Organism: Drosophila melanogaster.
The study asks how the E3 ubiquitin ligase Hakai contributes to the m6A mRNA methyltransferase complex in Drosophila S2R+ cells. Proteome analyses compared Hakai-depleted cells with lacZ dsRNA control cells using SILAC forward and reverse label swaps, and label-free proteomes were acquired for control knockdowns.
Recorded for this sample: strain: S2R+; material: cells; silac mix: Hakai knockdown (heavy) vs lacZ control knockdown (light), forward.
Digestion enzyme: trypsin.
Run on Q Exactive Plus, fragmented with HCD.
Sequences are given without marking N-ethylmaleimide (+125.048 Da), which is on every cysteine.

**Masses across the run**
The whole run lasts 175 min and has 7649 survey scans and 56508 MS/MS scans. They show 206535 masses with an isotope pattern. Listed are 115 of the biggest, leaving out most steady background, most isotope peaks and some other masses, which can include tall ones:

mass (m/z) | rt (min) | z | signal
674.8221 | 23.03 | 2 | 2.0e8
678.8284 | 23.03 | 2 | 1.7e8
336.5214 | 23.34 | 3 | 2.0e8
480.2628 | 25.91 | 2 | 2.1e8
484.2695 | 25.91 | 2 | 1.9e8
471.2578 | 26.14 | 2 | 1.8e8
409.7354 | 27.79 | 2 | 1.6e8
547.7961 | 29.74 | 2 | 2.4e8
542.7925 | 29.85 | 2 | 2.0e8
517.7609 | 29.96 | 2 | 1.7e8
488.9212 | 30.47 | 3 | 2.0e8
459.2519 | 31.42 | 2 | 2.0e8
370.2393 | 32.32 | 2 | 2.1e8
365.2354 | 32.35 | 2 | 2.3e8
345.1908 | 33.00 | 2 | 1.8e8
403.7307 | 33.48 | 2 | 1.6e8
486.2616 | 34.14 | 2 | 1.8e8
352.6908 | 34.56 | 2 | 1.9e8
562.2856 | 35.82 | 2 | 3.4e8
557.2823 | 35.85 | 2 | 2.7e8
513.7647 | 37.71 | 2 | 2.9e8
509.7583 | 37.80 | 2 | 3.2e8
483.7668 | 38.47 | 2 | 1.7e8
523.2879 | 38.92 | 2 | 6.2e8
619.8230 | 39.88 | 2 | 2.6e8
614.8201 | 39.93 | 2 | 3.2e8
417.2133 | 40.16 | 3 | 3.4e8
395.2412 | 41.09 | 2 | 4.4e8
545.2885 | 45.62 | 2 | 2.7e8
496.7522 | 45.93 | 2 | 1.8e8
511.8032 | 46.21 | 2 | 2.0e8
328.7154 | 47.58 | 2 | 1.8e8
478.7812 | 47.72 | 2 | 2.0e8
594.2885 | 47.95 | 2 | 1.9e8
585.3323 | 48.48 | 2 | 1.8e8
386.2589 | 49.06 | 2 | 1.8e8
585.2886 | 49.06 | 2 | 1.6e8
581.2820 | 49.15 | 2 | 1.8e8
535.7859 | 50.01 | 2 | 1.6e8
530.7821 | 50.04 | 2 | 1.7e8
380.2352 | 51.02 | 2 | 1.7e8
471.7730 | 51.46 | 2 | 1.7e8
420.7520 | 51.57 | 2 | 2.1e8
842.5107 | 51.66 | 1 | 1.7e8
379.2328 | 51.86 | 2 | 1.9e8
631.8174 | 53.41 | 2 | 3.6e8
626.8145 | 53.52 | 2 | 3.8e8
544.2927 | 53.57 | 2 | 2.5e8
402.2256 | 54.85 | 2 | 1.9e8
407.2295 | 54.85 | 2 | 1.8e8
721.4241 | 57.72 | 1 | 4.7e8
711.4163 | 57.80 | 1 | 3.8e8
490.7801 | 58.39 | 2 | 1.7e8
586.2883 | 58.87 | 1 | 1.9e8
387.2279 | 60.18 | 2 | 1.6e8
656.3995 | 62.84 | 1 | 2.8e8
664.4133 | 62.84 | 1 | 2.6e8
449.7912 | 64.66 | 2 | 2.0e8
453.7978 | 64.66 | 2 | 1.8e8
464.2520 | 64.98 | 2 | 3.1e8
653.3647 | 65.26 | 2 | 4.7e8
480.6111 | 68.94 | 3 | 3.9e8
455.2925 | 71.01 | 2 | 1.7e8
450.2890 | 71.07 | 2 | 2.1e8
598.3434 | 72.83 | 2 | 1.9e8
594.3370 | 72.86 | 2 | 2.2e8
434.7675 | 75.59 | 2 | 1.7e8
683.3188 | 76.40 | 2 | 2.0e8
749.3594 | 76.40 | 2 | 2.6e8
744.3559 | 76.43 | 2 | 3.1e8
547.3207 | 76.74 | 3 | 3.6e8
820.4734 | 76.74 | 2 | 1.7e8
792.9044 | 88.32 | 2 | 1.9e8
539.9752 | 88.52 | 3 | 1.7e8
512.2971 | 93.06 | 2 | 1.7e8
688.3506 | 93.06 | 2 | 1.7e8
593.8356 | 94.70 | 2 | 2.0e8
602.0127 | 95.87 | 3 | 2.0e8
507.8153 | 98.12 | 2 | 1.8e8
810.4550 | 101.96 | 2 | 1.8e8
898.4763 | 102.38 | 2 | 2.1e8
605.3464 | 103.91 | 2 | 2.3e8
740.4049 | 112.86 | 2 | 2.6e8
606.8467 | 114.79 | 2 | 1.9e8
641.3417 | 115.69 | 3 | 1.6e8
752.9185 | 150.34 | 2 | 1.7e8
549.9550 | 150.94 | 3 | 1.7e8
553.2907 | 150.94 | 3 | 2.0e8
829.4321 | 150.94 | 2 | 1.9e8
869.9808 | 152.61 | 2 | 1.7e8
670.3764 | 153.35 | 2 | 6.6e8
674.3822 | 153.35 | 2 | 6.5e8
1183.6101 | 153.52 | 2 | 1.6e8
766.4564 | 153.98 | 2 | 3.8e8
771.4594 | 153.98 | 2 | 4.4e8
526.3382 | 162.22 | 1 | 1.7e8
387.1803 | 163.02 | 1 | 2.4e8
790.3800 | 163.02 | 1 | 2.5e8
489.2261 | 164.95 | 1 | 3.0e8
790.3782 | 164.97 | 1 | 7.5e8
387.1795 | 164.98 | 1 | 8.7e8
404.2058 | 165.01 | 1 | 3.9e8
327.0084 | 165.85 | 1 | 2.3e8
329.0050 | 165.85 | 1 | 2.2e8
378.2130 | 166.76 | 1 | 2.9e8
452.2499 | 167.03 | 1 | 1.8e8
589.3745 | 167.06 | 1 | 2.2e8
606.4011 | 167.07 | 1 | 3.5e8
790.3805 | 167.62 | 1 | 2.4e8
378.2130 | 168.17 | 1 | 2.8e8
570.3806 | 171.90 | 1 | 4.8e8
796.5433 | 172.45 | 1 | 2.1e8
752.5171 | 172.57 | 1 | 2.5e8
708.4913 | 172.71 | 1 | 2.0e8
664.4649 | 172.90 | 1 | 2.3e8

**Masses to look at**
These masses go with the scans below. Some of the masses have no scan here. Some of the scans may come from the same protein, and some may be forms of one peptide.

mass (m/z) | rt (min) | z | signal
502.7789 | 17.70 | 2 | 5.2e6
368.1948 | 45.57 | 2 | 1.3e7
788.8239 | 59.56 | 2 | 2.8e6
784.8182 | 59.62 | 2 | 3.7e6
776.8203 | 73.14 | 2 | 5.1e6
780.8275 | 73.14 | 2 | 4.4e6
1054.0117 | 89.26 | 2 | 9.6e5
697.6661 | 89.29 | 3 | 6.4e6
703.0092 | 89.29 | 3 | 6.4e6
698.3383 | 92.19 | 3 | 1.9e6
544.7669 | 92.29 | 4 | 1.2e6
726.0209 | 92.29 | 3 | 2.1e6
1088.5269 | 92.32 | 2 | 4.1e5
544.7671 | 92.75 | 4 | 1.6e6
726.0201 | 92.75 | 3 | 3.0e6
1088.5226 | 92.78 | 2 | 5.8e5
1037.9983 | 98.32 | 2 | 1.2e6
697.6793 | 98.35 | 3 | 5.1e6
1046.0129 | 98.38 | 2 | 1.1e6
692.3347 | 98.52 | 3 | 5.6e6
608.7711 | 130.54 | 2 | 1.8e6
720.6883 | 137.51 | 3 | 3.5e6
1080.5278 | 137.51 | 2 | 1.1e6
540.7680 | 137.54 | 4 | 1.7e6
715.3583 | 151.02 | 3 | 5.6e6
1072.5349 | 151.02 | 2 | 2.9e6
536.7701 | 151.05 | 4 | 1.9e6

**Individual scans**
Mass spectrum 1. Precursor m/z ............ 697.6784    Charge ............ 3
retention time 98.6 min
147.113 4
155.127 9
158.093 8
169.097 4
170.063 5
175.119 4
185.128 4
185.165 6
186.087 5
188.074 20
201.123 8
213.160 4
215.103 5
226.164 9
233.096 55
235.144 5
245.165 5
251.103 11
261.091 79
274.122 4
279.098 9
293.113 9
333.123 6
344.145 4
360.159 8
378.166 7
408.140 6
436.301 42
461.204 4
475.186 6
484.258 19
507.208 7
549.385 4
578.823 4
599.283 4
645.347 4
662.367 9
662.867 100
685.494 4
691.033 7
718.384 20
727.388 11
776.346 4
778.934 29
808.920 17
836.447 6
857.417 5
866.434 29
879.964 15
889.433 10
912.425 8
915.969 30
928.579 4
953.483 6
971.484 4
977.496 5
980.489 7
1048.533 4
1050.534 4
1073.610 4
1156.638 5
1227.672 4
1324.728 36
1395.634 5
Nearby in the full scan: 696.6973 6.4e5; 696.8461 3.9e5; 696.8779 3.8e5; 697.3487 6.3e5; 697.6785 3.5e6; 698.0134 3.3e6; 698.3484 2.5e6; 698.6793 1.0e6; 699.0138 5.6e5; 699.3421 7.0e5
Call: MEVDYEPACNEK[Label:13C(6)15N(2)]IPLAK[Label:13C(6)15N(2)]
Chance of being right: 0.99
Peak annotations: 662.87 y_11²⁺; 261.09 b_2; 233.10 a_2; 436.30 y_4; 1324.73 y_11; 915.97 y_15²⁺; 866.43 y_14²⁺; 718.38 y_12-H2O²⁺; 808.92 y_13²⁺; 251.10 int. DY-CO; 727.39 y_12²⁺; 155.13 y_1; 279.10 int. DY; 226.16 y_2; 293.11 int. YE; 360.16 b_3; 507.21 int. EVDY; 378.17 int. VDY; 980.49 y_16²⁺; 408.14 int. DYE; 475.19 b_4; 1156.64 y_9; 215.10 int. VD; 776.35 int. PACNEK[Label:13C(6)15N(2)]; 185.13 int. LA; 928.58 y_8; 169.10 int. PA; 344.15 int. EVD; 578.82 y_9²⁺; 971.48 y_16-H2O²⁺; 549.39 y_5; 1227.67 y_10; 461.20 int. YEPA; 685.49 y_6

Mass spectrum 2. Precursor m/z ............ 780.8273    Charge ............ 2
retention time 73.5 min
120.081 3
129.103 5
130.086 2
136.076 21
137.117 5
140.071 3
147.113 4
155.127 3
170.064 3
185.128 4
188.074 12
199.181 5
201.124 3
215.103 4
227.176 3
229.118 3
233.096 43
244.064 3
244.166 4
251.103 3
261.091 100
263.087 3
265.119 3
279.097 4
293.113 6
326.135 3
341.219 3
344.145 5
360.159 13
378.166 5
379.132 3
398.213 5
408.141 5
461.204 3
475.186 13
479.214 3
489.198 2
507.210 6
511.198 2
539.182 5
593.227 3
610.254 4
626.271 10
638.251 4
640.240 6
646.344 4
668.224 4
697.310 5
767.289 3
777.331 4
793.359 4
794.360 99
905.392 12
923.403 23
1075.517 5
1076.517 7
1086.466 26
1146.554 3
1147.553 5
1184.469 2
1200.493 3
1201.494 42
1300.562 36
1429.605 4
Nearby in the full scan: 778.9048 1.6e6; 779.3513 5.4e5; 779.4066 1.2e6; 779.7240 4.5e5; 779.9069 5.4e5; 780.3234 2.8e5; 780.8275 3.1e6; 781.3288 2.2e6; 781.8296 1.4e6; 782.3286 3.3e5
Compared with scan 1, this peptide measures about 530.37 Da lighter. Shared peaks include that scan's b_2, b_3, b_4 and y_1. Moved by the same mass: scan 1's y_8 to 398.21 (y_3 here), y_9 to 626.27 (y_4 here), y_10 to 697.31 (y_5 here), y_11 to 794.36 (y_6 here).
Call: MEVDYEPACNEK[Label:13C(6)15N(2)]
Chance of being right: 0.99
Peak annotations: 261.09 b_2; 794.36 y_6; 233.10 a_2; 1201.49 y_9; 1300.56 y_10; 1086.47 y_8; 923.40 y_7; 136.08 immonium Y; 360.16 b_3; 475.19 b_4; 905.39 y_7-H2O; 626.27 y_4; 293.11 int. YE; 507.21 int. EVDY; 640.24 int. PACNE; 398.21 y_3; 408.14 int. DYE; 378.17 int. VDY; 697.31 y_5; 137.12 y_1-H2O; 344.15 int. EVD; 215.10 int. VD; 610.25 a_5; 1429.61 y_11; 777.33 y_6-NH3; 279.10 int. DY; 638.25 b_5; 326.14 int. EVD-H2O; 201.12 int. EV-CO; 265.12 int. YE-CO; 767.29 b_6; 155.13 y_1; 251.10 int. DY-CO; 229.12 int. EV; 461.20 int. YEPA; 511.20 int. PACN; 1184.47 y_9-NH3

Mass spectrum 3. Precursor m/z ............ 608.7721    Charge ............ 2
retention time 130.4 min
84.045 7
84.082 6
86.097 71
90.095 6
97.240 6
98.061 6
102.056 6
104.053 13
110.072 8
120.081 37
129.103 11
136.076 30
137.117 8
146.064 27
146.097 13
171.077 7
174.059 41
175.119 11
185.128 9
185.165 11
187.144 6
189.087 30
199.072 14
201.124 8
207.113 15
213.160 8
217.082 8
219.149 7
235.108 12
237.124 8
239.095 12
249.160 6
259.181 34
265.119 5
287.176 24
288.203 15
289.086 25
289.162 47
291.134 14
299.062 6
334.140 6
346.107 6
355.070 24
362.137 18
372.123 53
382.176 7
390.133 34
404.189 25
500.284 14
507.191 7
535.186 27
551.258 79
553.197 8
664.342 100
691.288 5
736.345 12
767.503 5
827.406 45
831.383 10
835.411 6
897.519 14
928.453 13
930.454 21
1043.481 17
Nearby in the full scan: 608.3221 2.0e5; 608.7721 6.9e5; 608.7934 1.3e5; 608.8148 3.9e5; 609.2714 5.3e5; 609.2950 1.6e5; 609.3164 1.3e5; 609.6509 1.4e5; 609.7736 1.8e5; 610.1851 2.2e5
Call: [Acetyl]-MDTYLFDGGR
Chance of being right: 0.99
Peak annotations: 664.34 y_6; 551.26 y_5; 86.10 immonium L/I; 372.12 b_3-H2O; 289.16 y_3; 827.41 y_7; 174.06 b_1; 120.08 immonium F; 390.13 b_3; 136.08 immonium Y; 189.09 int. DT-CO; 535.19 b_4-H2O; 146.06 a_1; 404.19 y_4; 289.09 b_2; 362.14 a_3; 1043.48 y_9; 199.07 int. DT-H2O; 928.45 y_8; 104.05 immonium M; 175.12 y_1; 237.12 int. TY-CO; 553.20 b_4; 217.08 int. DT; 265.12 int. TY

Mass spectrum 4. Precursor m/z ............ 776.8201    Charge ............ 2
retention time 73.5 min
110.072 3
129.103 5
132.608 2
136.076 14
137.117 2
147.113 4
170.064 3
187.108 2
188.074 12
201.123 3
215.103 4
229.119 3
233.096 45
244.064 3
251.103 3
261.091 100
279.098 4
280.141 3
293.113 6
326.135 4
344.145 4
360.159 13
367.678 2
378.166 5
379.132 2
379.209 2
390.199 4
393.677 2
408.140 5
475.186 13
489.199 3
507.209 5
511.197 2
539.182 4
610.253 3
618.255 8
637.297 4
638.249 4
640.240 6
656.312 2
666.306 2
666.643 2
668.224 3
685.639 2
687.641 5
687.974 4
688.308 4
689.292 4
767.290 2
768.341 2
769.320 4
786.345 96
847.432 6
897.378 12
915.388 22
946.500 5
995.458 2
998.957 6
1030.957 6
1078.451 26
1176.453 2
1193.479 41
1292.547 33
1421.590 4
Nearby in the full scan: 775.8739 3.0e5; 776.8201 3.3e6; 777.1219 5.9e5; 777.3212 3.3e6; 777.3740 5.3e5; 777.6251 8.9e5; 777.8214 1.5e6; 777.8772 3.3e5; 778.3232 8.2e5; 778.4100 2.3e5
Relative to scan 2, this peptide measures about 8.01 Da lighter. Shared peaks include scan 2's b_2, b_3, b_4, b_5 and b_6. Moved by the same mass: that scan's y_1 to 147.11, y_3 to 390.20, y_4 to 618.26, y_5 to 689.29, y_6 to 786.35.
Call: MEVDYEPACNEK
Chance of being right: 0.99
Peak annotations: 261.09 b_2; 786.35 y_6; 233.10 a_2; 1193.48 y_9; 1292.55 y_10; 1078.45 y_8; 915.39 y_7; 136.08 immonium Y; 360.16 b_3; 475.19 b_4; 897.38 y_7-H2O; 618.26 y_4; 640.24 int. PACNE; 293.11 int. YE; 507.21 int. EVDY; 408.14 int. DYE; 129.10 y_1-H2O; 378.17 int. VDY; 390.20 y_3; 344.15 int. EVD; 215.10 int. VD; 769.32 y_6-NH3; 326.14 int. EVD-H2O; 1421.59 y_11; 279.10 int. DY; 689.29 y_5; 638.25 b_5; 147.11 y_1; 610.25 a_5; 201.12 int. EV-CO; 251.10 int. DY-CO; 229.12 int. EV; 767.29 b_6; 187.11 int. VD-CO; 511.20 int. PACN; 393.68 y_6²⁺; 1176.45 y_9-NH3; 768.34 y_6-H2O

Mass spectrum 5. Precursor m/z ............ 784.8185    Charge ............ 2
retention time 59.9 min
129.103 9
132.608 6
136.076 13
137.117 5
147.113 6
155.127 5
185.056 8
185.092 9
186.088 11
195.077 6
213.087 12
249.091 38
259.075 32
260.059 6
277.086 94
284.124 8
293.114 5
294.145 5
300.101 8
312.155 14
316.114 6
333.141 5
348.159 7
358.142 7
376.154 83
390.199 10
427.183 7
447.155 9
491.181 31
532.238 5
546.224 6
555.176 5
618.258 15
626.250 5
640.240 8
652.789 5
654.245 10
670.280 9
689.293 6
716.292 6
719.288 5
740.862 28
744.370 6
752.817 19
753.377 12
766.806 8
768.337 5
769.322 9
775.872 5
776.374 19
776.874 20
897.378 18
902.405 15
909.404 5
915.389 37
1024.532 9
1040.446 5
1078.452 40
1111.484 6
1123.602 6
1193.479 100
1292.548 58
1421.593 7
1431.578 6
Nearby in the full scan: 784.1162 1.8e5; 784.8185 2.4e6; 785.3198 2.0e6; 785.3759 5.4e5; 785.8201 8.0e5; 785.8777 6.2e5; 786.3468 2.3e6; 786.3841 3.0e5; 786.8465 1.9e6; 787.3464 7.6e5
Compared with scan 4, this peptide measures about 16.00 Da heavier. Recurring here: scan 4's y_3, y_4, y_5, y_7, y_8, y_9, y_10 and y_11. Moved by the same mass: scan 4's b_2 to 277.09, b_3 to 376.15, b_4 to 491.18, b_5 to 654.25.
Call: M[Oxidation]EVDYEPACNEK
Chance of being right: 0.99
Peak annotations: 1193.48 y_9; 277.09 b_2; 376.15 b_3; 1292.55 y_10; 1078.45 y_8; 249.09 a_2; 915.39 y_7; 259.08 b_2-H2O; 491.18 b_4; 752.82 p-CH4SO²⁺; 897.38 y_7-H2O; 618.26 y_4; 312.16 b_3-CH4SO; 136.08 immonium Y; 213.09 b_2-CH4SO; 390.20 y_3; 654.25 b_5; 769.32 y_6-NH3; 129.10 y_1-H2O; 300.10 int. AC; 640.24 int. PACNE; 358.14 b_3-H2O; 427.18 b_4-CH4SO; 1421.59 y_11; 348.16 a_3; 147.11 y_1; 689.29 y_5; 626.25 a_5; 719.29 b_6-CH4SO; 768.34 y_6-H2O; 293.11 int. YE

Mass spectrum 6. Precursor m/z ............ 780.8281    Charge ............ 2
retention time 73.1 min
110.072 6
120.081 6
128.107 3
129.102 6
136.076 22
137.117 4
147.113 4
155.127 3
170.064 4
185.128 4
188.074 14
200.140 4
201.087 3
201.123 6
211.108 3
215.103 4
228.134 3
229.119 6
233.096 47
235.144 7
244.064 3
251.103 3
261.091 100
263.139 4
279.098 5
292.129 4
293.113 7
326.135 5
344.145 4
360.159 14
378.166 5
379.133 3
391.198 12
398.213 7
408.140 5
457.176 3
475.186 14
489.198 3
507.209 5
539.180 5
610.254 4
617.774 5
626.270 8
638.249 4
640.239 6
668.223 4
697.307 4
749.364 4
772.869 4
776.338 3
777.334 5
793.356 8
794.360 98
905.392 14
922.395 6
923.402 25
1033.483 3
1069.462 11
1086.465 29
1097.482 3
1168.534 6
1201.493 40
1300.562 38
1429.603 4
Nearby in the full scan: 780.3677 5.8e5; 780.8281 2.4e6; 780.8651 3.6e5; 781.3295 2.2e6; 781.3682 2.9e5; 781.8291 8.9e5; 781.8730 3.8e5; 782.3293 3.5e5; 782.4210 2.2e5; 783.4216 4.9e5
The same precursor as scan 2 and at about the same time. Shared peaks include scan 2's y_4, y_5, y_6, y_7, y_8, y_9, y_10 and y_11.
Call: MEVDYEPACNEK[Label:13C(6)15N(2)]
Chance of being right: 0.99
Peak annotations: 261.09 b_2; 794.36 y_6; 233.10 a_2; 1201.49 y_9; 1300.56 y_10; 1086.47 y_8; 923.40 y_7; 136.08 immonium Y; 905.39 y_7-H2O; 475.19 b_4; 360.16 b_3; 626.27 y_4; 293.11 int. YE; 398.21 y_3; 229.12 int. EV; 640.24 int. PACNE; 201.12 int. EV-CO; 408.14 int. DYE; 777.33 y_6-NH3; 507.21 int. EVDY; 378.17 int. VDY; 279.10 int. DY; 326.14 int. EVD-H2O; 137.12 y_1-H2O; 344.15 int. EVD; 697.31 y_5; 610.25 a_5; 638.25 b_5; 1429.60 y_11; 215.10 int. VD; 155.13 y_1; 251.10 int. DY-CO; 457.18 b_4-H2O; 211.11 int. EV-H2O

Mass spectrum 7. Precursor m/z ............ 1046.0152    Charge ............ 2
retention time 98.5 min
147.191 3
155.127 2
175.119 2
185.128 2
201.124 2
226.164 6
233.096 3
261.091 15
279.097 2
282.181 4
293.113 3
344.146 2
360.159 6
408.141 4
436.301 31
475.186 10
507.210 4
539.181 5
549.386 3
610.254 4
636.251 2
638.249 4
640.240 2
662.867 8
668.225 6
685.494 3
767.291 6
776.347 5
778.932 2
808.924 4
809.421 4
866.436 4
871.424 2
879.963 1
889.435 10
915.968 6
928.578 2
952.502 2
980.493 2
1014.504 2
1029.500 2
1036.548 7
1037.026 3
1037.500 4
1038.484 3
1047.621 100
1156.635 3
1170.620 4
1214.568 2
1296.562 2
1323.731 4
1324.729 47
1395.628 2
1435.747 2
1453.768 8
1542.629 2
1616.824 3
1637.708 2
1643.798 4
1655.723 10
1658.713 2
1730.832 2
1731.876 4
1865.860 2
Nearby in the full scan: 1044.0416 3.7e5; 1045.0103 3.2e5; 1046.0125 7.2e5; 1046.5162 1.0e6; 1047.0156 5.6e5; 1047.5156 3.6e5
Same neutral mass as scan 1, in a different charge state and at about the same time. The peaks in common include scan 1's y_8, y_9, y_11, y_11²⁺, y_13²⁺, y_14²⁺, y_15²⁺ and y_16²⁺.
Call: MEVDYEPACNEK[Label:13C(6)15N(2)]IPLAK[Label:13C(6)15N(2)]
Chance of being right: 0.99
Peak annotations: 1324.73 y_11; 436.30 y_4; 261.09 b_2; 1655.72 b_13; 475.19 b_4; 1453.77 y_12; 662.87 y_11²⁺; 767.29 b_6; 915.97 y_15²⁺; 226.16 y_2; 360.16 b_3; 776.35 int. PACNEK[Label:13C(6)15N(2)]; 638.25 b_5; 809.42 y_13²⁺ isotope; 1731.88 y_14; 808.92 y_13²⁺; 610.25 a_5; 1037.50 p-NH3²⁺; 408.14 int. DYE; 282.18 int. PLA; 866.44 y_14²⁺; 507.21 int. EVDY; 233.10 a_2; 549.39 y_5; 293.11 int. YE; 685.49 y_6; 1616.82 y_13; 1156.64 y_9; 1435.75 y_12-H2O; 640.24 int. PACNE; 344.15 int. EVD; 155.13 y_1; 1542.63 b_12; 1865.86 b_15; 279.10 int. DY; 1637.71 b_13-H2O; 185.13 int. LA; 928.58 y_8; 980.49 y_16²⁺

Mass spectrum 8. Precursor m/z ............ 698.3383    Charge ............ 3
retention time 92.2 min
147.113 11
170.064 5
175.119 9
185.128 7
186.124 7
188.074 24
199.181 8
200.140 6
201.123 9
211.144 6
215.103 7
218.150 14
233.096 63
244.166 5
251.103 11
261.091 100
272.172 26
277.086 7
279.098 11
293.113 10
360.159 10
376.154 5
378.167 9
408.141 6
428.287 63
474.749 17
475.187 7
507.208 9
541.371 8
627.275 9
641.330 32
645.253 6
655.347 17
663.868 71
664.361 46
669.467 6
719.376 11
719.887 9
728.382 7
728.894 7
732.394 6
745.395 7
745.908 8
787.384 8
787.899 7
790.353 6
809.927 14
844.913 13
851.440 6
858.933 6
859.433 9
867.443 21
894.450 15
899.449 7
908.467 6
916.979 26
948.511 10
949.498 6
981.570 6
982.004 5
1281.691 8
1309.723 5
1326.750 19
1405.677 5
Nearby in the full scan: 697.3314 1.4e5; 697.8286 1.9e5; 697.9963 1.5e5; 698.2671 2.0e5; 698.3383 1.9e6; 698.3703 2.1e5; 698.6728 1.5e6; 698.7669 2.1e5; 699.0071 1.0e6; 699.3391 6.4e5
Call: M[Oxidation]EVDYEPACNEKIPLAK selected as M+2
Chance of being right: 0.90
Other contenders: M[Oxidation]EVDYEPACN[Deamidated]EKIPLAK selected as M+1, 0.05
The extra dalton could be deamidation or an isotope peak.
Peak annotations (first sequence): 428.29 y_4; 218.15 y_2; 719.38 y_12²⁺; 147.11 y_1; 201.12 y_2-NH3; 541.37 y_5; 277.09 b_2; 899.45 y_15-NH3²⁺; 669.47 y_6; 200.14 y_2-H2O; 376.15 b_3

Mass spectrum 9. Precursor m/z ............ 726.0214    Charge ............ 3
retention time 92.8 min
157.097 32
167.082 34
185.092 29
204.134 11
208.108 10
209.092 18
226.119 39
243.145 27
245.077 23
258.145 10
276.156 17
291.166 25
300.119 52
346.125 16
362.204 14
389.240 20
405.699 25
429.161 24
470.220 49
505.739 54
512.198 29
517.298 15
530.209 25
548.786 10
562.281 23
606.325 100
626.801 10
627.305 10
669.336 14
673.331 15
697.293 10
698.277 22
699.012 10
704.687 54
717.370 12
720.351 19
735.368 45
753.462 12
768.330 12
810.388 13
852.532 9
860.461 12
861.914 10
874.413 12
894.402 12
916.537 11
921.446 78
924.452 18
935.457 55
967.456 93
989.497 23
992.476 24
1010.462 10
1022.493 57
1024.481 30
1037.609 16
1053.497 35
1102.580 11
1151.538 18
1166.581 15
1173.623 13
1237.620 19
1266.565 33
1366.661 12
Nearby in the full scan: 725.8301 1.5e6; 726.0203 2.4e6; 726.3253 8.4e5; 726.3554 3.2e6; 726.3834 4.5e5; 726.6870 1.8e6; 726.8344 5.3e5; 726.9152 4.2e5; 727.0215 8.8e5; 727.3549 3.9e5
Call: KNPDAFHEAIEM[Oxidation]M[Oxidation]LQLEK
Chance of being right: 0.99
Peak annotations: 967.46 y_16²⁺; 935.46 y_16-CH4SO²⁺; 505.74 b_9²⁺; 704.69 p-CH4SO³⁺; 470.22 b_8²⁺; 226.12 b_2-NH3; 1053.50 y_8; 1024.48 y_17²⁺; 243.15 b_2; 405.70 b_7²⁺; 992.48 y_17-CH4SO²⁺; 562.28 b_10²⁺; 989.50 y_8-CH4SO; 389.24 y_3; 1237.62 y_10; 720.35 p-NH3³⁺; 924.45 y_7; 276.16 y_2; 1166.58 y_9; 517.30 y_4; 673.33 b_6; 1173.62 y_10-CH4SO; 810.39 b_7; 860.46 y_7-CH4SO; 894.40 b_15²⁺; 1366.66 y_11; 1102.58 y_9-CH4SO; 258.15 y_2-H2O; 627.31 b_11²⁺ isotope; 1010.46 b_9; 697.29 int. PDAFHE; 626.80 b_11²⁺

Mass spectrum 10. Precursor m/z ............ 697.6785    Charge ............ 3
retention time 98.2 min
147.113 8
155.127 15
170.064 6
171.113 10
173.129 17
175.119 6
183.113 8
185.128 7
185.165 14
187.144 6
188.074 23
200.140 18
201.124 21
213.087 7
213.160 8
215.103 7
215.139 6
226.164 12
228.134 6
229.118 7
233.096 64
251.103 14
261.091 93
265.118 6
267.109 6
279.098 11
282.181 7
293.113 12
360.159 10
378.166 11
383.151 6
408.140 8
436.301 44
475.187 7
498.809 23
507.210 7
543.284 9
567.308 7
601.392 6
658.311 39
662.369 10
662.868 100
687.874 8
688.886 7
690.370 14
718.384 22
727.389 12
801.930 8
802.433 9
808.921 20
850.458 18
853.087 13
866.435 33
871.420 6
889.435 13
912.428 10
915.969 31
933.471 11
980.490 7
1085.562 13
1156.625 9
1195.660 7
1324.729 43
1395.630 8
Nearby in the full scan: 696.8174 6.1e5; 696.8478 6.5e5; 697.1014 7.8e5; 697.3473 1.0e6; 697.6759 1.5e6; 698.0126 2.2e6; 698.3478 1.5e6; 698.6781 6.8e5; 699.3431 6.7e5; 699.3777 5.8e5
Same precursor as scan 1 and at about the same time. Recurring here: that scan's y_4, y_11, y_11²⁺, y_12²⁺, y_13²⁺, y_14²⁺, y_15²⁺ and y_16²⁺.
Call: MEVDYEPACNEK[Label:13C(6)15N(2)]IPLAK[Label:13C(6)15N(2)]
Chance of being right: 0.99
Peak annotations: 662.87 y_11²⁺; 261.09 b_2; 233.10 a_2; 436.30 y_4; 1324.73 y_11; 866.44 y_14²⁺; 915.97 y_15²⁺; 718.38 y_12-H2O²⁺; 201.12 int. EV-CO; 808.92 y_13²⁺; 155.13 y_1; 251.10 int. DY-CO; 293.11 int. YE; 226.16 y_2; 727.39 y_12²⁺; 279.10 int. DY; 378.17 int. VDY; 360.16 b_3; 408.14 int. DYE; 980.49 y_16²⁺; 507.21 int. EVDY; 229.12 int. EV; 215.10 int. VD; 282.18 int. PLA; 185.13 int. LA; 475.19 b_4; 265.12 int. YE-CO

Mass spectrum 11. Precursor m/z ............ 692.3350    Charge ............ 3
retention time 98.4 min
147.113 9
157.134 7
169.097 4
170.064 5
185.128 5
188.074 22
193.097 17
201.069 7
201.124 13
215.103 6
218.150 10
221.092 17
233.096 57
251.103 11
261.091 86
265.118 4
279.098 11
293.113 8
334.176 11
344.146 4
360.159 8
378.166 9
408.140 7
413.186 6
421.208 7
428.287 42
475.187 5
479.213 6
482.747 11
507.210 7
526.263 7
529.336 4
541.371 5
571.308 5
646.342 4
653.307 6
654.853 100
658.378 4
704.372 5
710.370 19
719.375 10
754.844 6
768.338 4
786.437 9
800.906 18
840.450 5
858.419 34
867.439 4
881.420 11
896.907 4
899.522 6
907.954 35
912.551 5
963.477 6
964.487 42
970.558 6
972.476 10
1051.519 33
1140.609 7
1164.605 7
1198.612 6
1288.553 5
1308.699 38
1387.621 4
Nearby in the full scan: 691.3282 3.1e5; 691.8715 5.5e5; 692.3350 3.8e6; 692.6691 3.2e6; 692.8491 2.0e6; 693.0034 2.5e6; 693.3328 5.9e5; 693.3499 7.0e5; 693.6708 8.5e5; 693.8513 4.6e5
Against scan 1, the neutral mass is about 16.03 Da lighter. Recurring here: scan 1's b_2, b_3 and b_4. Moved by the same mass, divided by the ion's charge: scan 1's y_8 to 912.55, y_9 to 1140.61, y_11 to 1308.70, y_11²⁺ to 654.85, y_12²⁺ to 719.38.
Call: MEVDYEPACNEKIPLAK
Chance of being right: 0.99
Peak annotations: 654.85 y_11²⁺; 261.09 b_2; 233.10 a_2; 428.29 y_4; 1308.70 y_11; 907.95 y_15²⁺; 858.42 y_14²⁺; 710.37 y_12-H2O²⁺; 800.91 y_13²⁺; 201.12 y_2-NH3; 279.10 int. DY; 251.10 int. DY-CO; 972.48 y_16²⁺; 719.38 y_12²⁺; 218.15 y_2; 147.11 y_1; 378.17 int. VDY; 293.11 int. YE; 360.16 b_3; 1140.61 y_9; 507.21 int. EVDY; 157.13 int. LA-CO; 408.14 int. DYE; 215.10 int. VD; 963.48 y_16-H2O²⁺; 185.13 int. LA; 541.37 y_5; 912.55 y_8; 475.19 b_4; 646.34 y_11-NH3²⁺; 265.12 int. YE-CO; 169.10 int. PA; 344.15 int. EVD; 768.34 int. PACNEK

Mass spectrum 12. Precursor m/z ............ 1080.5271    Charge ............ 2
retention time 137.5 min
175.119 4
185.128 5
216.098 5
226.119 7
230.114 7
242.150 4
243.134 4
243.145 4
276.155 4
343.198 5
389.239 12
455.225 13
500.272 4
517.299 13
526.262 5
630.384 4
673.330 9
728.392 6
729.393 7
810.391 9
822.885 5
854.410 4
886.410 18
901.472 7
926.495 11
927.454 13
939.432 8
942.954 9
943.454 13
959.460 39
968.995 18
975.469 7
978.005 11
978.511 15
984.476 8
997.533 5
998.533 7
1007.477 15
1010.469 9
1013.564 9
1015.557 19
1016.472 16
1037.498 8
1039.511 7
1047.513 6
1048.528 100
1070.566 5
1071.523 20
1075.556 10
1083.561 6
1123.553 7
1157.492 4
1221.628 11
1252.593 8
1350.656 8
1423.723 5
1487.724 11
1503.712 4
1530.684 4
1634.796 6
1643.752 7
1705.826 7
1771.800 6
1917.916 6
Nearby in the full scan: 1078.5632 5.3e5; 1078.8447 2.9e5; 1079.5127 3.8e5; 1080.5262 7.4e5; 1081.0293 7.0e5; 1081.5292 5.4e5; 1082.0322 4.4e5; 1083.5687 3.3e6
Against scan 9, the neutral mass is about 16.00 Da lighter. The peaks in common include that scan's b_2, b_6, b_7, b_9, y_2, y_3 and y_4. Moved by the same mass, divided by the ion's charge: scan 9's b_15²⁺ to 886.41, y_8 to 1037.50, y_10 to 1221.63, y_11 to 1350.66, y_16²⁺ to 959.46.
Call: KNPDAFHEAIEM[Oxidation]MLQLEK
Chance of being right: 0.75
Other contenders: KNPDAFHEAIEMM[Oxidation]LQLEK, 0.25
Too few site-determining ions to place the modification firmly.
Peak annotations (first sequence): 1048.53 p-CH4SO²⁺; 959.46 y_16²⁺; 1071.52 p-H2O²⁺; 886.41 b_15²⁺; 1016.47 y_17²⁺; 1007.48 b_17²⁺; 943.45 b_16²⁺ isotope; 455.23 b_4; 517.30 y_4; 927.45 y_16-CH4SO²⁺; 389.24 y_3; 1487.72 y_12; 1221.63 y_10; 1010.47 b_9; 942.95 b_16²⁺; 673.33 b_6; 810.39 b_7; 939.43 b_8; 1037.50 y_8; 1252.59 b_11; 1350.66 y_11; 984.48 y_17-CH4SO²⁺; 226.12 b_2-NH3; 1643.75 b_14; 1123.55 b_10; 1705.83 y_14; 1771.80 b_15; 1634.80 y_13; 1917.92 y_16; 1423.72 y_12-CH4SO; 526.26 b_5; 185.13 int. AI; 630.38 y_5; 243.15 b_2; 1530.68 b_13; 276.16 y_2; 243.13 int. IE; 500.27 y_4-NH3; 242.15 int. LQ

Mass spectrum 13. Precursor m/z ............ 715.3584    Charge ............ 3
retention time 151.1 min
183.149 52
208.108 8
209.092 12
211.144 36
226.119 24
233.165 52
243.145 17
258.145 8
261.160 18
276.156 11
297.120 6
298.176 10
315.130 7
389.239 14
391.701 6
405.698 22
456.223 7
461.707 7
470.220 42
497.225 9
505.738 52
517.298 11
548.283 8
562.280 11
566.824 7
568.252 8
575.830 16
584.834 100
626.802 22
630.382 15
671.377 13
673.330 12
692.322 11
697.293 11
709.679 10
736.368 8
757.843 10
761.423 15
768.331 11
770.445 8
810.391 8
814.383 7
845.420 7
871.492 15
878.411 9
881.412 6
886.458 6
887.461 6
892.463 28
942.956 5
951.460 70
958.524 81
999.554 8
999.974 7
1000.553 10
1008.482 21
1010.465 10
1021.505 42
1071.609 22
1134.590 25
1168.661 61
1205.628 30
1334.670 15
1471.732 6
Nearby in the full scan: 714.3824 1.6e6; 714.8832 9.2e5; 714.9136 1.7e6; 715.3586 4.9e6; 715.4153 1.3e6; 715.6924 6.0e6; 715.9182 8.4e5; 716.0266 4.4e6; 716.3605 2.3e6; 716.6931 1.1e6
Compared with scan 9, the neutral mass is about 31.99 Da lighter. Recurring here: scan 9's b_8²⁺, b_9, b_9²⁺, b_10²⁺, b_11²⁺, y_2, y_3 and y_4. Moved by the same mass, divided by the ion's charge: scan 9's b_15²⁺ to 878.41, y_7 to 892.46, y_8 to 1021.51, y_9 to 1134.59, y_10 to 1205.63.
Call: KNPDAFHEAIEMMLQLEK
Chance of being right: 0.99
Peak annotations: 951.46 y_16²⁺; 505.74 b_9²⁺; 1021.51 y_8; 470.22 b_8²⁺; 1205.63 y_10; 892.46 y_7; 1134.59 y_9; 226.12 b_2-NH3; 405.70 b_7²⁺; 626.80 b_11²⁺; 1008.48 y_17²⁺; 243.15 b_2; 630.38 y_5; 761.42 y_6; 1334.67 y_11; 389.24 y_3; 673.33 b_6; 517.30 y_4; 562.28 b_10²⁺; 697.29 int. PDAFHE; 692.32 b_12²⁺; 276.16 y_2; 709.68 p-NH3³⁺; 757.84 b_13²⁺; 1010.47 b_9; 497.23 b_9-NH3²⁺; 878.41 b_15²⁺; 810.39 b_7; 736.37 y_12²⁺; 258.15 y_2-H2O; 568.25 int. PDAFH; 814.38 b_14²⁺; 845.42 y_14²⁺; 461.71 b_8-NH3²⁺; 999.97 y_17-NH3²⁺; 1471.73 y_12; 942.96 y_16-NH3²⁺
Probably co-isolated: FLPLSTVTFYLK, 2+, precursor 714.91. Ions: 261.16 b_2; 671.38 y_5; 770.45 y_6; 871.49 y_7; 958.52 y_8; 1071.61 y_9; 1168.66 y_10

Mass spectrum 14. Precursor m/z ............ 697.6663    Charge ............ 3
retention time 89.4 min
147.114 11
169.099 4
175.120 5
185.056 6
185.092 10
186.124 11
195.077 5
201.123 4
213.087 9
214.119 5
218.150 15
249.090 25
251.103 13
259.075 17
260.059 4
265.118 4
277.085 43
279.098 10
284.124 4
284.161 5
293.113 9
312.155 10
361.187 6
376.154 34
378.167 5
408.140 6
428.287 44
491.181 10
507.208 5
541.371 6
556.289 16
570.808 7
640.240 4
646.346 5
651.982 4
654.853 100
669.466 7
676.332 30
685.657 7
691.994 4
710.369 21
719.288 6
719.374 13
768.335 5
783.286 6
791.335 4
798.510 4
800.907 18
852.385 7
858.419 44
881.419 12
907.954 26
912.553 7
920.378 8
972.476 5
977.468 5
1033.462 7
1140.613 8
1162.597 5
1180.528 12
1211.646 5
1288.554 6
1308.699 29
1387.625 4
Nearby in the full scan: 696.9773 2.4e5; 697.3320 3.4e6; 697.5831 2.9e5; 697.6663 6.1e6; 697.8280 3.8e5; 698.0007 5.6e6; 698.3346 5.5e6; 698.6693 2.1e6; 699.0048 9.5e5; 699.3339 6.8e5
Relative to scan 11, this peptide measures about 15.99 Da heavier. The peaks in common include scan 11's y_9, y_11, y_11²⁺, y_12²⁺, y_13²⁺, y_14²⁺, y_15²⁺ and y_16²⁺. Moved by the same mass: that scan's b_2 to 277.09, b_3 to 376.15, b_4 to 491.18.
Call: M[Oxidation]EVDYEPACNEKIPLAK
Chance of being right: 0.99
Peak annotations: 654.85 y_11²⁺; 428.29 y_4; 858.42 y_14²⁺; 277.09 b_2; 376.15 b_3; 676.33 p-CH4SO³⁺; 1308.70 y_11; 907.95 y_15²⁺; 249.09 a_2; 710.37 y_12-H2O²⁺; 800.91 y_13²⁺; 259.08 b_2-H2O; 218.15 y_2; 719.37 y_12²⁺; 251.10 int. DY-CO; 147.11 y_1; 279.10 int. DY; 312.16 b_3-CH4SO; 491.18 b_4; 293.11 int. YE; 213.09 b_2-CH4SO; 1140.61 y_9; 570.81 y_9²⁺; 669.47 y_6; 912.55 y_8; 541.37 y_5; 783.29 b_6; 719.29 b_6-CH4SO; 408.14 int. DYE; 378.17 int. VDY; 768.34 int. PACNEK; 1211.65 y_10; 507.21 int. EVDY; 646.35 y_11-NH3²⁺; 972.48 y_16²⁺; 169.10 int. PA; 691.99 p-NH3³⁺; 201.12 y_2-NH3; 798.51 y_7; 265.12 int. YE-CO; 640.24 int. PACNE

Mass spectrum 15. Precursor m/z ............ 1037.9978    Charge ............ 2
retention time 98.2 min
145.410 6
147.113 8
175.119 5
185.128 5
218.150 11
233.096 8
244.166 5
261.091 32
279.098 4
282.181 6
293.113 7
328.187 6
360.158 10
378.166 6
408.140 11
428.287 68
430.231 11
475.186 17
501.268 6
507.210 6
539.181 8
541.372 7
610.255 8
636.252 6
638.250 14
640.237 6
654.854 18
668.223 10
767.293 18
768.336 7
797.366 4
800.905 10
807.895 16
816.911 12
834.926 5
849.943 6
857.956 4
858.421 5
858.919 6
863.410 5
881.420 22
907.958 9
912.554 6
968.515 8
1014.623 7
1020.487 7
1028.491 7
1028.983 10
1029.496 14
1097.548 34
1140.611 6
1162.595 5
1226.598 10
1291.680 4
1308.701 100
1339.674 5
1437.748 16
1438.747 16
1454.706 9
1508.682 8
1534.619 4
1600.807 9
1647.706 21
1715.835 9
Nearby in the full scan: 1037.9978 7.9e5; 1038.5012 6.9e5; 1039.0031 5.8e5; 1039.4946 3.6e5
The same neutral mass as scan 11, at another charge and at about the same time. The peaks in common include that scan's y_5, y_8, y_9, y_11, y_11²⁺, y_13²⁺, y_14²⁺ and y_15²⁺.
Call: MEVDYEPACNEKIPLAK
Chance of being right: 0.99
Peak annotations: 1308.70 y_11; 428.29 y_4; 261.09 b_2; 1647.71 b_13; 654.85 y_11²⁺; 767.29 b_6; 475.19 b_4; 1438.75 y_12 isotope; 1437.75 y_12; 638.25 b_5; 408.14 int. DYE; 218.15 y_2; 360.16 b_3; 1028.98 p-H2O²⁺; 800.91 y_13²⁺; 1715.84 y_14; 907.96 y_15²⁺; 1600.81 y_13; 147.11 y_1; 610.26 a_5; 233.10 a_2; 541.37 y_5; 768.34 int. PACNEK; 293.11 int. YE; 912.55 y_8; 507.21 int. EVDY; 858.92 y_14²⁺ isotope; 282.18 int. PLA; 378.17 int. VDY; 1140.61 y_9; 640.24 int. PACNE; 185.13 int. LA; 858.42 y_14²⁺; 279.10 int. DY; 1534.62 b_12; 1291.68 y_11-NH3

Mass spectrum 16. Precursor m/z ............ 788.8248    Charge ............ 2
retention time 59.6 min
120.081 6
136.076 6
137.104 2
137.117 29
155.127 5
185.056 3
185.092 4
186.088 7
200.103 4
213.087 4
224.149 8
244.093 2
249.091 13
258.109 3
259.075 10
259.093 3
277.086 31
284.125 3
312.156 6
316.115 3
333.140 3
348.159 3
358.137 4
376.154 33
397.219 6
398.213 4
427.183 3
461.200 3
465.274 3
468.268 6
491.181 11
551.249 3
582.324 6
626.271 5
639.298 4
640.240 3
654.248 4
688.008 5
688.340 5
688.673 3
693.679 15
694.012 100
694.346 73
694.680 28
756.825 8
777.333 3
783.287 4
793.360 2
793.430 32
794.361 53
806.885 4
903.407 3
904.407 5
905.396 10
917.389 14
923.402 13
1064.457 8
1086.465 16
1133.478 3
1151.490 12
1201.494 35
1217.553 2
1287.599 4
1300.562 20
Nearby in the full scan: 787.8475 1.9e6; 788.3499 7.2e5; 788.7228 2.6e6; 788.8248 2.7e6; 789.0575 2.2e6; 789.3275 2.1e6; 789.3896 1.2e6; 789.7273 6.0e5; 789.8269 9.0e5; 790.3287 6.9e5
Compared with scan 5, the neutral mass is about 8.01 Da heavier. Recurring here: that scan's b_2, b_3, b_4 and b_5. Moved by the same mass: that scan's y_1 to 155.13, y_3 to 398.21, y_4 to 626.27, y_7 to 923.40, y_8 to 1086.47.
Call: M[Oxidation]EVDYEPACNEK[Label:13C(6)15N(2)]
Chance of being right: 0.99
Peak annotations: 794.36 y_6; 1201.49 y_9; 376.15 b_3; 277.09 b_2; 137.12 y_1-H2O; 1300.56 y_10; 1086.47 y_8; 249.09 a_2; 923.40 y_7; 491.18 b_4; 259.08 b_2-H2O; 905.40 y_7-H2O; 756.83 p-CH4SO²⁺; 312.16 b_3-CH4SO; 136.08 immonium Y; 626.27 y_4; 155.13 y_1; 654.25 b_5; 213.09 b_2-CH4SO; 783.29 b_6; 398.21 y_3; 777.33 y_6-NH3; 348.16 a_3; 640.24 int. PACNE; 461.20 int. YEPA; 427.18 b_4-CH4SO

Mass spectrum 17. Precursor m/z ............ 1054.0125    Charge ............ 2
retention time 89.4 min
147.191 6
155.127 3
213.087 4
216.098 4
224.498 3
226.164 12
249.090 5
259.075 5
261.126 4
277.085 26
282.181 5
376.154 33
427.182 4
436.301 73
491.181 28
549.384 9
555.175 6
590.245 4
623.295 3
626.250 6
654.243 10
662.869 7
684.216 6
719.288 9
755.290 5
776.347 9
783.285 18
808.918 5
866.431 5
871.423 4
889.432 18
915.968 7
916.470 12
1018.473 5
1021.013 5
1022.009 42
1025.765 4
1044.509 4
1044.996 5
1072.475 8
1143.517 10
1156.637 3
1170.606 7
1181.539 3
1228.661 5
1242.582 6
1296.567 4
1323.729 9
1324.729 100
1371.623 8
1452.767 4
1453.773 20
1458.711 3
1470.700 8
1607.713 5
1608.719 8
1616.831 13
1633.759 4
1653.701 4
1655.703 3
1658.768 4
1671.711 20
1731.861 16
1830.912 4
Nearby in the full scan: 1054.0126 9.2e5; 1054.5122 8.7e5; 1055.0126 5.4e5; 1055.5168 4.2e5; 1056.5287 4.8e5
Relative to scan 7, this peptide measures about 15.99 Da heavier. Shared peaks include that scan's y_11, y_11²⁺, y_12, y_13, y_13²⁺, y_14, y_14²⁺ and y_15²⁺. Shifted by that mass: scan 7's b_2 to 277.09, b_3 to 376.15, b_4 to 491.18, b_5 to 654.24, b_6 to 783.29.
Call: M[Oxidation]EVDYEPACNEK[Label:13C(6)15N(2)]IPLAK[Label:13C(6)15N(2)]
Chance of being right: 0.99
Peak annotations: 1324.73 y_11; 436.30 y_4; 1022.01 p-CH4SO²⁺; 376.15 b_3; 491.18 b_4; 277.09 b_2; 1453.77 y_12; 1671.71 b_13; 783.29 b_6; 1731.86 y_14; 1616.83 y_13; 226.16 y_2; 916.47 y_15²⁺ isotope; 654.24 b_5; 719.29 b_6-CH4SO; 776.35 int. PACNEK[Label:13C(6)15N(2)]; 549.38 y_5; 1608.72 b_13-CH4SO isotope; 662.87 y_11²⁺; 915.97 y_15²⁺; 626.25 a_5; 808.92 y_13²⁺; 249.09 a_2; 1045.00 p-H2O²⁺; 259.08 b_2-H2O; 866.43 y_14²⁺; 1607.71 b_13-CH4SO; 755.29 a_6; 282.18 int. PLA; 427.18 b_4-CH4SO; 1653.70 b_13-H2O; 213.09 b_2-CH4SO; 590.25 b_5-CH4SO; 1156.64 y_9; 155.13 y_1

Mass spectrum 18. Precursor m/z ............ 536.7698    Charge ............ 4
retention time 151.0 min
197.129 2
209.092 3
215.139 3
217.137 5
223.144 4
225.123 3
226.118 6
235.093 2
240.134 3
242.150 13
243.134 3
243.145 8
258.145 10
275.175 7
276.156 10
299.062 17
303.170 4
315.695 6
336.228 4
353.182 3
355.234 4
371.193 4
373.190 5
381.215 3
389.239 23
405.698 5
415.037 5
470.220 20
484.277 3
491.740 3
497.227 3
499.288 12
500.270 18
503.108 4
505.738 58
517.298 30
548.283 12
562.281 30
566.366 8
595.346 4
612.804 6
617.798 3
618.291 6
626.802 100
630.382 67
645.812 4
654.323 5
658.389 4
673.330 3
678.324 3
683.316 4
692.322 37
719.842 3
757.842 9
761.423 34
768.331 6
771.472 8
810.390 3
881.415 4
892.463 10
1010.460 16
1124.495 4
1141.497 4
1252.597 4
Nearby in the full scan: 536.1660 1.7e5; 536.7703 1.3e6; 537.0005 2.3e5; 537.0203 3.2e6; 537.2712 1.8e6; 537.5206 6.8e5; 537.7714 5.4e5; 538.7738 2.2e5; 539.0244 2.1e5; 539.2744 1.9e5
Same neutral mass as scan 13, in a different charge state and at about the same time. Recurring here: that scan's b_12²⁺, b_13²⁺, y_2, y_3, y_4, y_5, y_6 and y_7.
Call: KNPDAFHEAIEMMLQLEK
Chance of being right: 0.99
Peak annotations: 626.80 b_11²⁺; 630.38 y_5; 505.74 b_9²⁺; 692.32 b_12²⁺; 761.42 y_6; 562.28 b_10²⁺; 517.30 y_4; 389.24 y_3; 470.22 b_8²⁺; 500.27 y_4-NH3; 1010.46 b_9; 242.15 int. LQ; 499.29 y_4-H2O; 892.46 y_7; 276.16 y_2; 258.15 y_2-H2O; 757.84 b_13²⁺; 243.15 b_2; 618.29 b_11-NH3²⁺; 315.70 y_5²⁺; 226.12 b_2-NH3; 373.19 int. MLQ; 405.70 b_7²⁺; 683.32 b_12-H2O²⁺; 355.23 int. LQL; 371.19 int. QLE; 1252.60 b_11; 381.22 y_6²⁺; 243.13 int. IE; 810.39 b_7; 497.23 b_9-NH3²⁺; 215.14 int. IE-CO; 673.33 b_6; 484.28 int. LQLE; 617.80 b_11-H2O²⁺; 225.12 int. IE-H2O; 353.18 int. QLE-H2O

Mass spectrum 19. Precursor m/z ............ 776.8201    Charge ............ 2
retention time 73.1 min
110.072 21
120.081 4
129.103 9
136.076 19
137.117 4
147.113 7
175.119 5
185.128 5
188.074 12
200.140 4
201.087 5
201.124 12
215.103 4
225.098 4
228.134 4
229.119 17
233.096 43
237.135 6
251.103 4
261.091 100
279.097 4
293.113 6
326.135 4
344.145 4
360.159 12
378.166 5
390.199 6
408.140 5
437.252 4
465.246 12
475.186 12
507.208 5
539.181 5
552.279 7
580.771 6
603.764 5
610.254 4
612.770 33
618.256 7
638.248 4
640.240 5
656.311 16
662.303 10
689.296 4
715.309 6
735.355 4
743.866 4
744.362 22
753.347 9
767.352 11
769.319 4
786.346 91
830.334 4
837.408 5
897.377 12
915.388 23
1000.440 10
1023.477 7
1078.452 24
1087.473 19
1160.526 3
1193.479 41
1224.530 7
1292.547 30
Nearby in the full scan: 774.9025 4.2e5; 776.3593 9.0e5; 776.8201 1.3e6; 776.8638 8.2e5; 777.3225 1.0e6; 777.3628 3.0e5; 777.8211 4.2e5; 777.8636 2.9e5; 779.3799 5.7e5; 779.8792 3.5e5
The same precursor as scan 4 and at about the same time. Recurring here: scan 4's y_3, y_4, y_5, y_6, y_7, y_8, y_9 and y_10.
Call: MEVDYEPACNEK
Chance of being right: 0.99
Peak annotations: 261.09 b_2; 786.35 y_6; 233.10 a_2; 1193.48 y_9; 1292.55 y_10; 1078.45 y_8; 915.39 y_7; 136.08 immonium Y; 475.19 b_4; 897.38 y_7-H2O; 360.16 b_3; 129.10 y_1-H2O; 618.26 y_4; 147.11 y_1; 293.11 int. YE; 390.20 y_3; 640.24 int. PACNE; 408.14 int. DYE; 507.21 int. EVDY; 378.17 int. VDY; 344.15 int. EVD; 689.30 y_5; 251.10 int. DY-CO; 610.25 a_5; 769.32 y_6-NH3; 279.10 int. DY; 638.25 b_5; 215.10 int. VD; 326.14 int. EVD-H2O
Probably co-isolated: DIVHSGLDYTM[Oxidation]ER, 2+, precursor 776.36. Ions: 175.12 y_1; 229.12 b_2; 465.25 b_4; 552.28 b_5; 715.31 y_5; 830.33 y_6; 837.41 b_8; 1000.44 y_8; 1087.47 y_9; 1224.53 y_10

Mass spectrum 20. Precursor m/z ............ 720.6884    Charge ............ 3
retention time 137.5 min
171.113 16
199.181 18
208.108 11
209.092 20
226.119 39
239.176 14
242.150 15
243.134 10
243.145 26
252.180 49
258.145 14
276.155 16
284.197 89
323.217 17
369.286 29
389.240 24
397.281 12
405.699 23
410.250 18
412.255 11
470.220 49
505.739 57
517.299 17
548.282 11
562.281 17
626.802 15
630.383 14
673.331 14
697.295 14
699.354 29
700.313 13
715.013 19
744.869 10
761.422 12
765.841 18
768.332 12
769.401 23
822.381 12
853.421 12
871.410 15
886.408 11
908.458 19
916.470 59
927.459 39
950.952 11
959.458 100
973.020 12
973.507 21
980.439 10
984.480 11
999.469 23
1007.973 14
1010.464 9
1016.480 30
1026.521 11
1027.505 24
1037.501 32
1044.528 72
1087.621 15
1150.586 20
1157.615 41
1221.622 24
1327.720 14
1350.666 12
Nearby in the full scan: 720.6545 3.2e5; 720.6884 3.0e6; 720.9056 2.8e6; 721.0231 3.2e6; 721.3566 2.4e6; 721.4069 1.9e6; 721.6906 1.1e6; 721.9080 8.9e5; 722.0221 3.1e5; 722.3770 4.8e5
Against scan 9, the neutral mass is about 16.00 Da lighter. Shared peaks include that scan's b_8²⁺, b_9, b_9²⁺, b_10²⁺, b_11²⁺, y_2, y_3 and y_4. Shifted by that mass, divided by the ion's charge: scan 9's b_15²⁺ to 886.41, y_7 to 908.46, y_8 to 1037.50, y_9 to 1150.59, y_10 to 1221.62.
Call: KNPDAFHEAIEM[Oxidation]MLQLEK
Chance of being right: 0.98
Peak annotations: 959.46 y_16²⁺; 505.74 b_9²⁺; 470.22 b_8²⁺; 927.46 y_16-CH4SO²⁺; 226.12 b_2-NH3; 1037.50 y_8; 1016.48 y_17²⁺; 699.35 p-CH4SO³⁺; 243.15 b_2; 389.24 y_3; 1221.62 y_10; 405.70 b_7²⁺; 973.51 y_8-CH4SO; 1150.59 y_9; 908.46 y_7; 715.01 p-NH3³⁺; 765.84 b_13²⁺; 517.30 y_4; 562.28 b_10²⁺; 276.16 y_2; 242.15 int. LQ; 626.80 b_11²⁺; 697.30 int. PDAFHE; 630.38 y_5; 1007.97 y_17-NH3²⁺; 673.33 b_6; 258.15 y_2-H2O; 700.31 b_12²⁺; 1350.67 y_11; 822.38 b_14²⁺; 761.42 y_6; 853.42 y_14²⁺; 886.41 b_15²⁺; 950.95 y_16-NH3²⁺; 984.48 y_17-CH4SO²⁺; 243.13 int. IE; 1010.46 b_9

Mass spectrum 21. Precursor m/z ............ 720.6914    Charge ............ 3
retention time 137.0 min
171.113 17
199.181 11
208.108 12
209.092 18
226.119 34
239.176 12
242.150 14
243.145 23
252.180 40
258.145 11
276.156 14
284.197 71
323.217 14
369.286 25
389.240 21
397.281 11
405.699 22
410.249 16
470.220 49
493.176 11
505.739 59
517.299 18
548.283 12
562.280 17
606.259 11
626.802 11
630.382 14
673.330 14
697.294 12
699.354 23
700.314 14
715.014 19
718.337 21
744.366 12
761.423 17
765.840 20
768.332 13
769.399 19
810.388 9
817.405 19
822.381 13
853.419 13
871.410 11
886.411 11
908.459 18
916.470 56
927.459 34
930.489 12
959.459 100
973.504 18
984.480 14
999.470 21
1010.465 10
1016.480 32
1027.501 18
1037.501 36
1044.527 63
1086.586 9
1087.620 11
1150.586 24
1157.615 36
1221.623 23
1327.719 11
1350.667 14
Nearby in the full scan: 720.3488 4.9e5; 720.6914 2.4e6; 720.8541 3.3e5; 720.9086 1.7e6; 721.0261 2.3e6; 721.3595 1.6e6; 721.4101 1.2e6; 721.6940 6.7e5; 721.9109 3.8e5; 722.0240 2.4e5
The same precursor as scan 20. The peaks in common include scan 20's y_7, y_8, y_9, y_10, y_11, y_14²⁺, y_16²⁺ and y_17²⁺.
Call: KNPDAFHEAIEM[Oxidation]MLQLEK
Chance of being right: 0.98
Peak annotations: 959.46 y_16²⁺; 505.74 b_9²⁺; 470.22 b_8²⁺; 1037.50 y_8; 927.46 y_16-CH4SO²⁺; 226.12 b_2-NH3; 1016.48 y_17²⁺; 1150.59 y_9; 1221.62 y_10; 699.35 p-CH4SO³⁺; 243.15 b_2; 405.70 b_7²⁺; 389.24 y_3; 765.84 b_13²⁺; 715.01 p-NH3³⁺; 517.30 y_4; 908.46 y_7; 973.50 y_8-CH4SO; 562.28 b_10²⁺; 761.42 y_6; 700.31 b_12²⁺; 276.16 y_2; 630.38 y_5; 984.48 y_17-CH4SO²⁺; 1350.67 y_11; 673.33 b_6; 242.15 int. LQ; 853.42 y_14²⁺; 822.38 b_14²⁺; 744.37 y_12²⁺; 697.29 int. PDAFHE; 258.15 y_2-H2O; 886.41 b_15²⁺; 626.80 b_11²⁺; 1010.47 b_9; 810.39 b_7; 1086.59 y_9-CH4SO

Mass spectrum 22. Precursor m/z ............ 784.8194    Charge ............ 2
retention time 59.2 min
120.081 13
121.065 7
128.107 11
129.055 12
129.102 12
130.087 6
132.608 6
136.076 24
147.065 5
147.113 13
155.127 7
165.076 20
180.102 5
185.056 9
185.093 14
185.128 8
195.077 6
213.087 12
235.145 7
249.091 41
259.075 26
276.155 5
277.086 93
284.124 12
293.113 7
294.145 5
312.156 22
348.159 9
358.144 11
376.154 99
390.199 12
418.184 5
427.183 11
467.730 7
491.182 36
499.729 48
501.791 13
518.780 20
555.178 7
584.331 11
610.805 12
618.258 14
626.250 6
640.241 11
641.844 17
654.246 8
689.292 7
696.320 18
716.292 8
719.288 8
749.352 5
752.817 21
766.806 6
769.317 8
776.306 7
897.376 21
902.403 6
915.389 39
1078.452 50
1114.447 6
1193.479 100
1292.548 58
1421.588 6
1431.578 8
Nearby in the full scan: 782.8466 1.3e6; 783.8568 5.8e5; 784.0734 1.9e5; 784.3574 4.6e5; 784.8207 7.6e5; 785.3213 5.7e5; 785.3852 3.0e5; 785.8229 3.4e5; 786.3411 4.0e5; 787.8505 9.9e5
Same precursor as scan 5. Recurring here: that scan's y_3, y_4, y_5, y_7, y_8, y_9, y_10 and y_11.
Call: M[Oxidation]EVDYEPACNEK
Chance of being right: 0.99
Peak annotations: 1193.48 y_9; 376.15 b_3; 277.09 b_2; 1292.55 y_10; 1078.45 y_8; 249.09 a_2; 915.39 y_7; 491.18 b_4; 259.08 b_2-H2O; 136.08 immonium Y; 312.16 b_3-CH4SO; 752.82 p-CH4SO²⁺; 897.38 y_7-H2O; 618.26 y_4; 147.11 y_1; 129.10 y_1-H2O; 213.09 b_2-CH4SO; 390.20 y_3; 640.24 int. PACNE; 427.18 b_4-CH4SO; 358.14 b_3-H2O; 348.16 a_3; 654.25 b_5; 719.29 b_6-CH4SO; 769.32 y_6-NH3; 293.11 int. YE; 689.29 y_5; 776.31 p-NH3²⁺; 1421.59 y_11; 626.25 a_5; 130.09 y_1-NH3; 276.16 y_2

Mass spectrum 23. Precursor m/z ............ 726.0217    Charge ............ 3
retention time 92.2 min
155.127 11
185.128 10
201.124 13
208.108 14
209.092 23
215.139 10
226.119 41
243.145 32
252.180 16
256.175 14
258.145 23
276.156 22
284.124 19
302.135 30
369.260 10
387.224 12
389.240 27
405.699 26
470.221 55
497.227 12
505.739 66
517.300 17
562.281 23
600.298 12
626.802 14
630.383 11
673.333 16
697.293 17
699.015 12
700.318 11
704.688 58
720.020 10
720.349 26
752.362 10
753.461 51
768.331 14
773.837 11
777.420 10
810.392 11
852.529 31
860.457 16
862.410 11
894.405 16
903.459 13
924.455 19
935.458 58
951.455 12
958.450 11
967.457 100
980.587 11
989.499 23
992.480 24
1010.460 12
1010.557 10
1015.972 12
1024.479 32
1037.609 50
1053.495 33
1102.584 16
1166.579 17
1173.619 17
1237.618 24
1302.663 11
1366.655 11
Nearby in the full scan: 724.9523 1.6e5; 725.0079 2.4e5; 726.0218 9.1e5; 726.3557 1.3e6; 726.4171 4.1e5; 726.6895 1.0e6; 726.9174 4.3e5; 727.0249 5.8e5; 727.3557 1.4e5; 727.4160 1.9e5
The same precursor as scan 9. Recurring here: that scan's y_4, y_7, y_8, y_9, y_10, y_11, y_16²⁺ and y_17²⁺.
Call: KNPDAFHEAIEM[Oxidation]M[Oxidation]LQLEK
Chance of being right: 0.99
Peak annotations: 967.46 y_16²⁺; 505.74 b_9²⁺; 935.46 y_16-CH4SO²⁺; 704.69 p-CH4SO³⁺; 470.22 b_8²⁺; 226.12 b_2-NH3; 1053.50 y_8; 1024.48 y_17²⁺; 243.15 b_2; 389.24 y_3; 720.35 p-NH3³⁺; 405.70 b_7²⁺; 1237.62 y_10; 992.48 y_17-CH4SO²⁺; 989.50 y_8-CH4SO; 562.28 b_10²⁺; 258.15 y_2-H2O; 276.16 y_2; 284.12 int. PDA; 924.46 y_7; 697.29 int. PDAFHE; 1173.62 y_10-CH4SO; 517.30 y_4; 1166.58 y_9; 860.46 y_7-CH4SO; 1102.58 y_9-CH4SO; 673.33 b_6; 894.41 b_15²⁺; 626.80 b_11²⁺; 1015.97 y_17-NH3²⁺; 497.23 b_9-NH3²⁺; 1366.66 y_11; 958.45 y_16-H2O²⁺; 700.32 b_12²⁺; 810.39 b_7; 630.38 y_5; 773.84 b_13²⁺; 1302.66 y_11-CH4SO; 185.13 int. AI; 752.36 y_12²⁺; 777.42 y_6; 720.02 p-H2O³⁺

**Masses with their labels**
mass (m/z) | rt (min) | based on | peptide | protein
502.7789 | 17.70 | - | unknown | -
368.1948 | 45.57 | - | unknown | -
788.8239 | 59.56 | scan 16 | M[Oxidation]EVDYEPACNEK[Label:13C(6)15N(2)] | Rpn5
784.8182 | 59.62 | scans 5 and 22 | M[Oxidation]EVDYEPACNEK | Rpn5
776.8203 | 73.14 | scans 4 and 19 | MEVDYEPACNEK | Rpn5
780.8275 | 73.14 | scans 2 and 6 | MEVDYEPACNEK[Label:13C(6)15N(2)] | Rpn5
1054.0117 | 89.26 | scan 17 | M[Oxidation]EVDYEPACNEK[Label:13C(6)15N(2)]IPLAK[Label:13C(6)15N(2)] | Rpn5
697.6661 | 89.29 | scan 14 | M[Oxidation]EVDYEPACNEKIPLAK | Rpn5
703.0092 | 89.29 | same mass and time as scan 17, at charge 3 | M[Oxidation]EVDYEPACNEK[Label:13C(6)15N(2)]IPLAK[Label:13C(6)15N(2)] | Rpn5
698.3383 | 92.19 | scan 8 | M[Oxidation]EVDYEPACNEKIPLAK selected as M+2 | Rpn5
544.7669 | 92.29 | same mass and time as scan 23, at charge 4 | KNPDAFHEAIEM[Oxidation]M[Oxidation]LQLEK | Rpn5
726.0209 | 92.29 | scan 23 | KNPDAFHEAIEM[Oxidation]M[Oxidation]LQLEK | Rpn5
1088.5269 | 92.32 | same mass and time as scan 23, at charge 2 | KNPDAFHEAIEM[Oxidation]M[Oxidation]LQLEK | Rpn5
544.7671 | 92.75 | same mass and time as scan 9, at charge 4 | KNPDAFHEAIEM[Oxidation]M[Oxidation]LQLEK | Rpn5
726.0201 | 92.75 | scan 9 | KNPDAFHEAIEM[Oxidation]M[Oxidation]LQLEK | Rpn5
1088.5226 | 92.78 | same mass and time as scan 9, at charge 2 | KNPDAFHEAIEM[Oxidation]M[Oxidation]LQLEK | Rpn5
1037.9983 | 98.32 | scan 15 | MEVDYEPACNEKIPLAK | Rpn5
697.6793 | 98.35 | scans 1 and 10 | MEVDYEPACNEK[Label:13C(6)15N(2)]IPLAK[Label:13C(6)15N(2)] | Rpn5
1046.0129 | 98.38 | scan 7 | MEVDYEPACNEK[Label:13C(6)15N(2)]IPLAK[Label:13C(6)15N(2)] | Rpn5
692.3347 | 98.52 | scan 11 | MEVDYEPACNEKIPLAK | Rpn5
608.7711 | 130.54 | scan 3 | [Acetyl]-MDTYLFDGGR | Rpn5
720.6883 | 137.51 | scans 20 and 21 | KNPDAFHEAIEM[Oxidation]MLQLEK | Rpn5
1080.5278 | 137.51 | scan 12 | KNPDAFHEAIEM[Oxidation]MLQLEK (site uncertain) | Rpn5
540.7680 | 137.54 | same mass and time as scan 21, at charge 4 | KNPDAFHEAIEM[Oxidation]MLQLEK | Rpn5
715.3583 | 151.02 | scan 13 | KNPDAFHEAIEMMLQLEK | Rpn5
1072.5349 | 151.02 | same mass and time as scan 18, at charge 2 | KNPDAFHEAIEMMLQLEK | Rpn5
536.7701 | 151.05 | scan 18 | KNPDAFHEAIEMMLQLEK | Rpn5

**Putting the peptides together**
- Scans 1, 2, 3, 4, 5, 6, 7, 8, 9, 10, 11, 12, 13, 14, 15, 16, 17, 18, 19, 20, 21, 22 and 23: 4 peptides of GH11341p (Rpn5, Q9V3Z4). These scans cover residues 1-10, 14-30 and 35-52 of its 502 residues.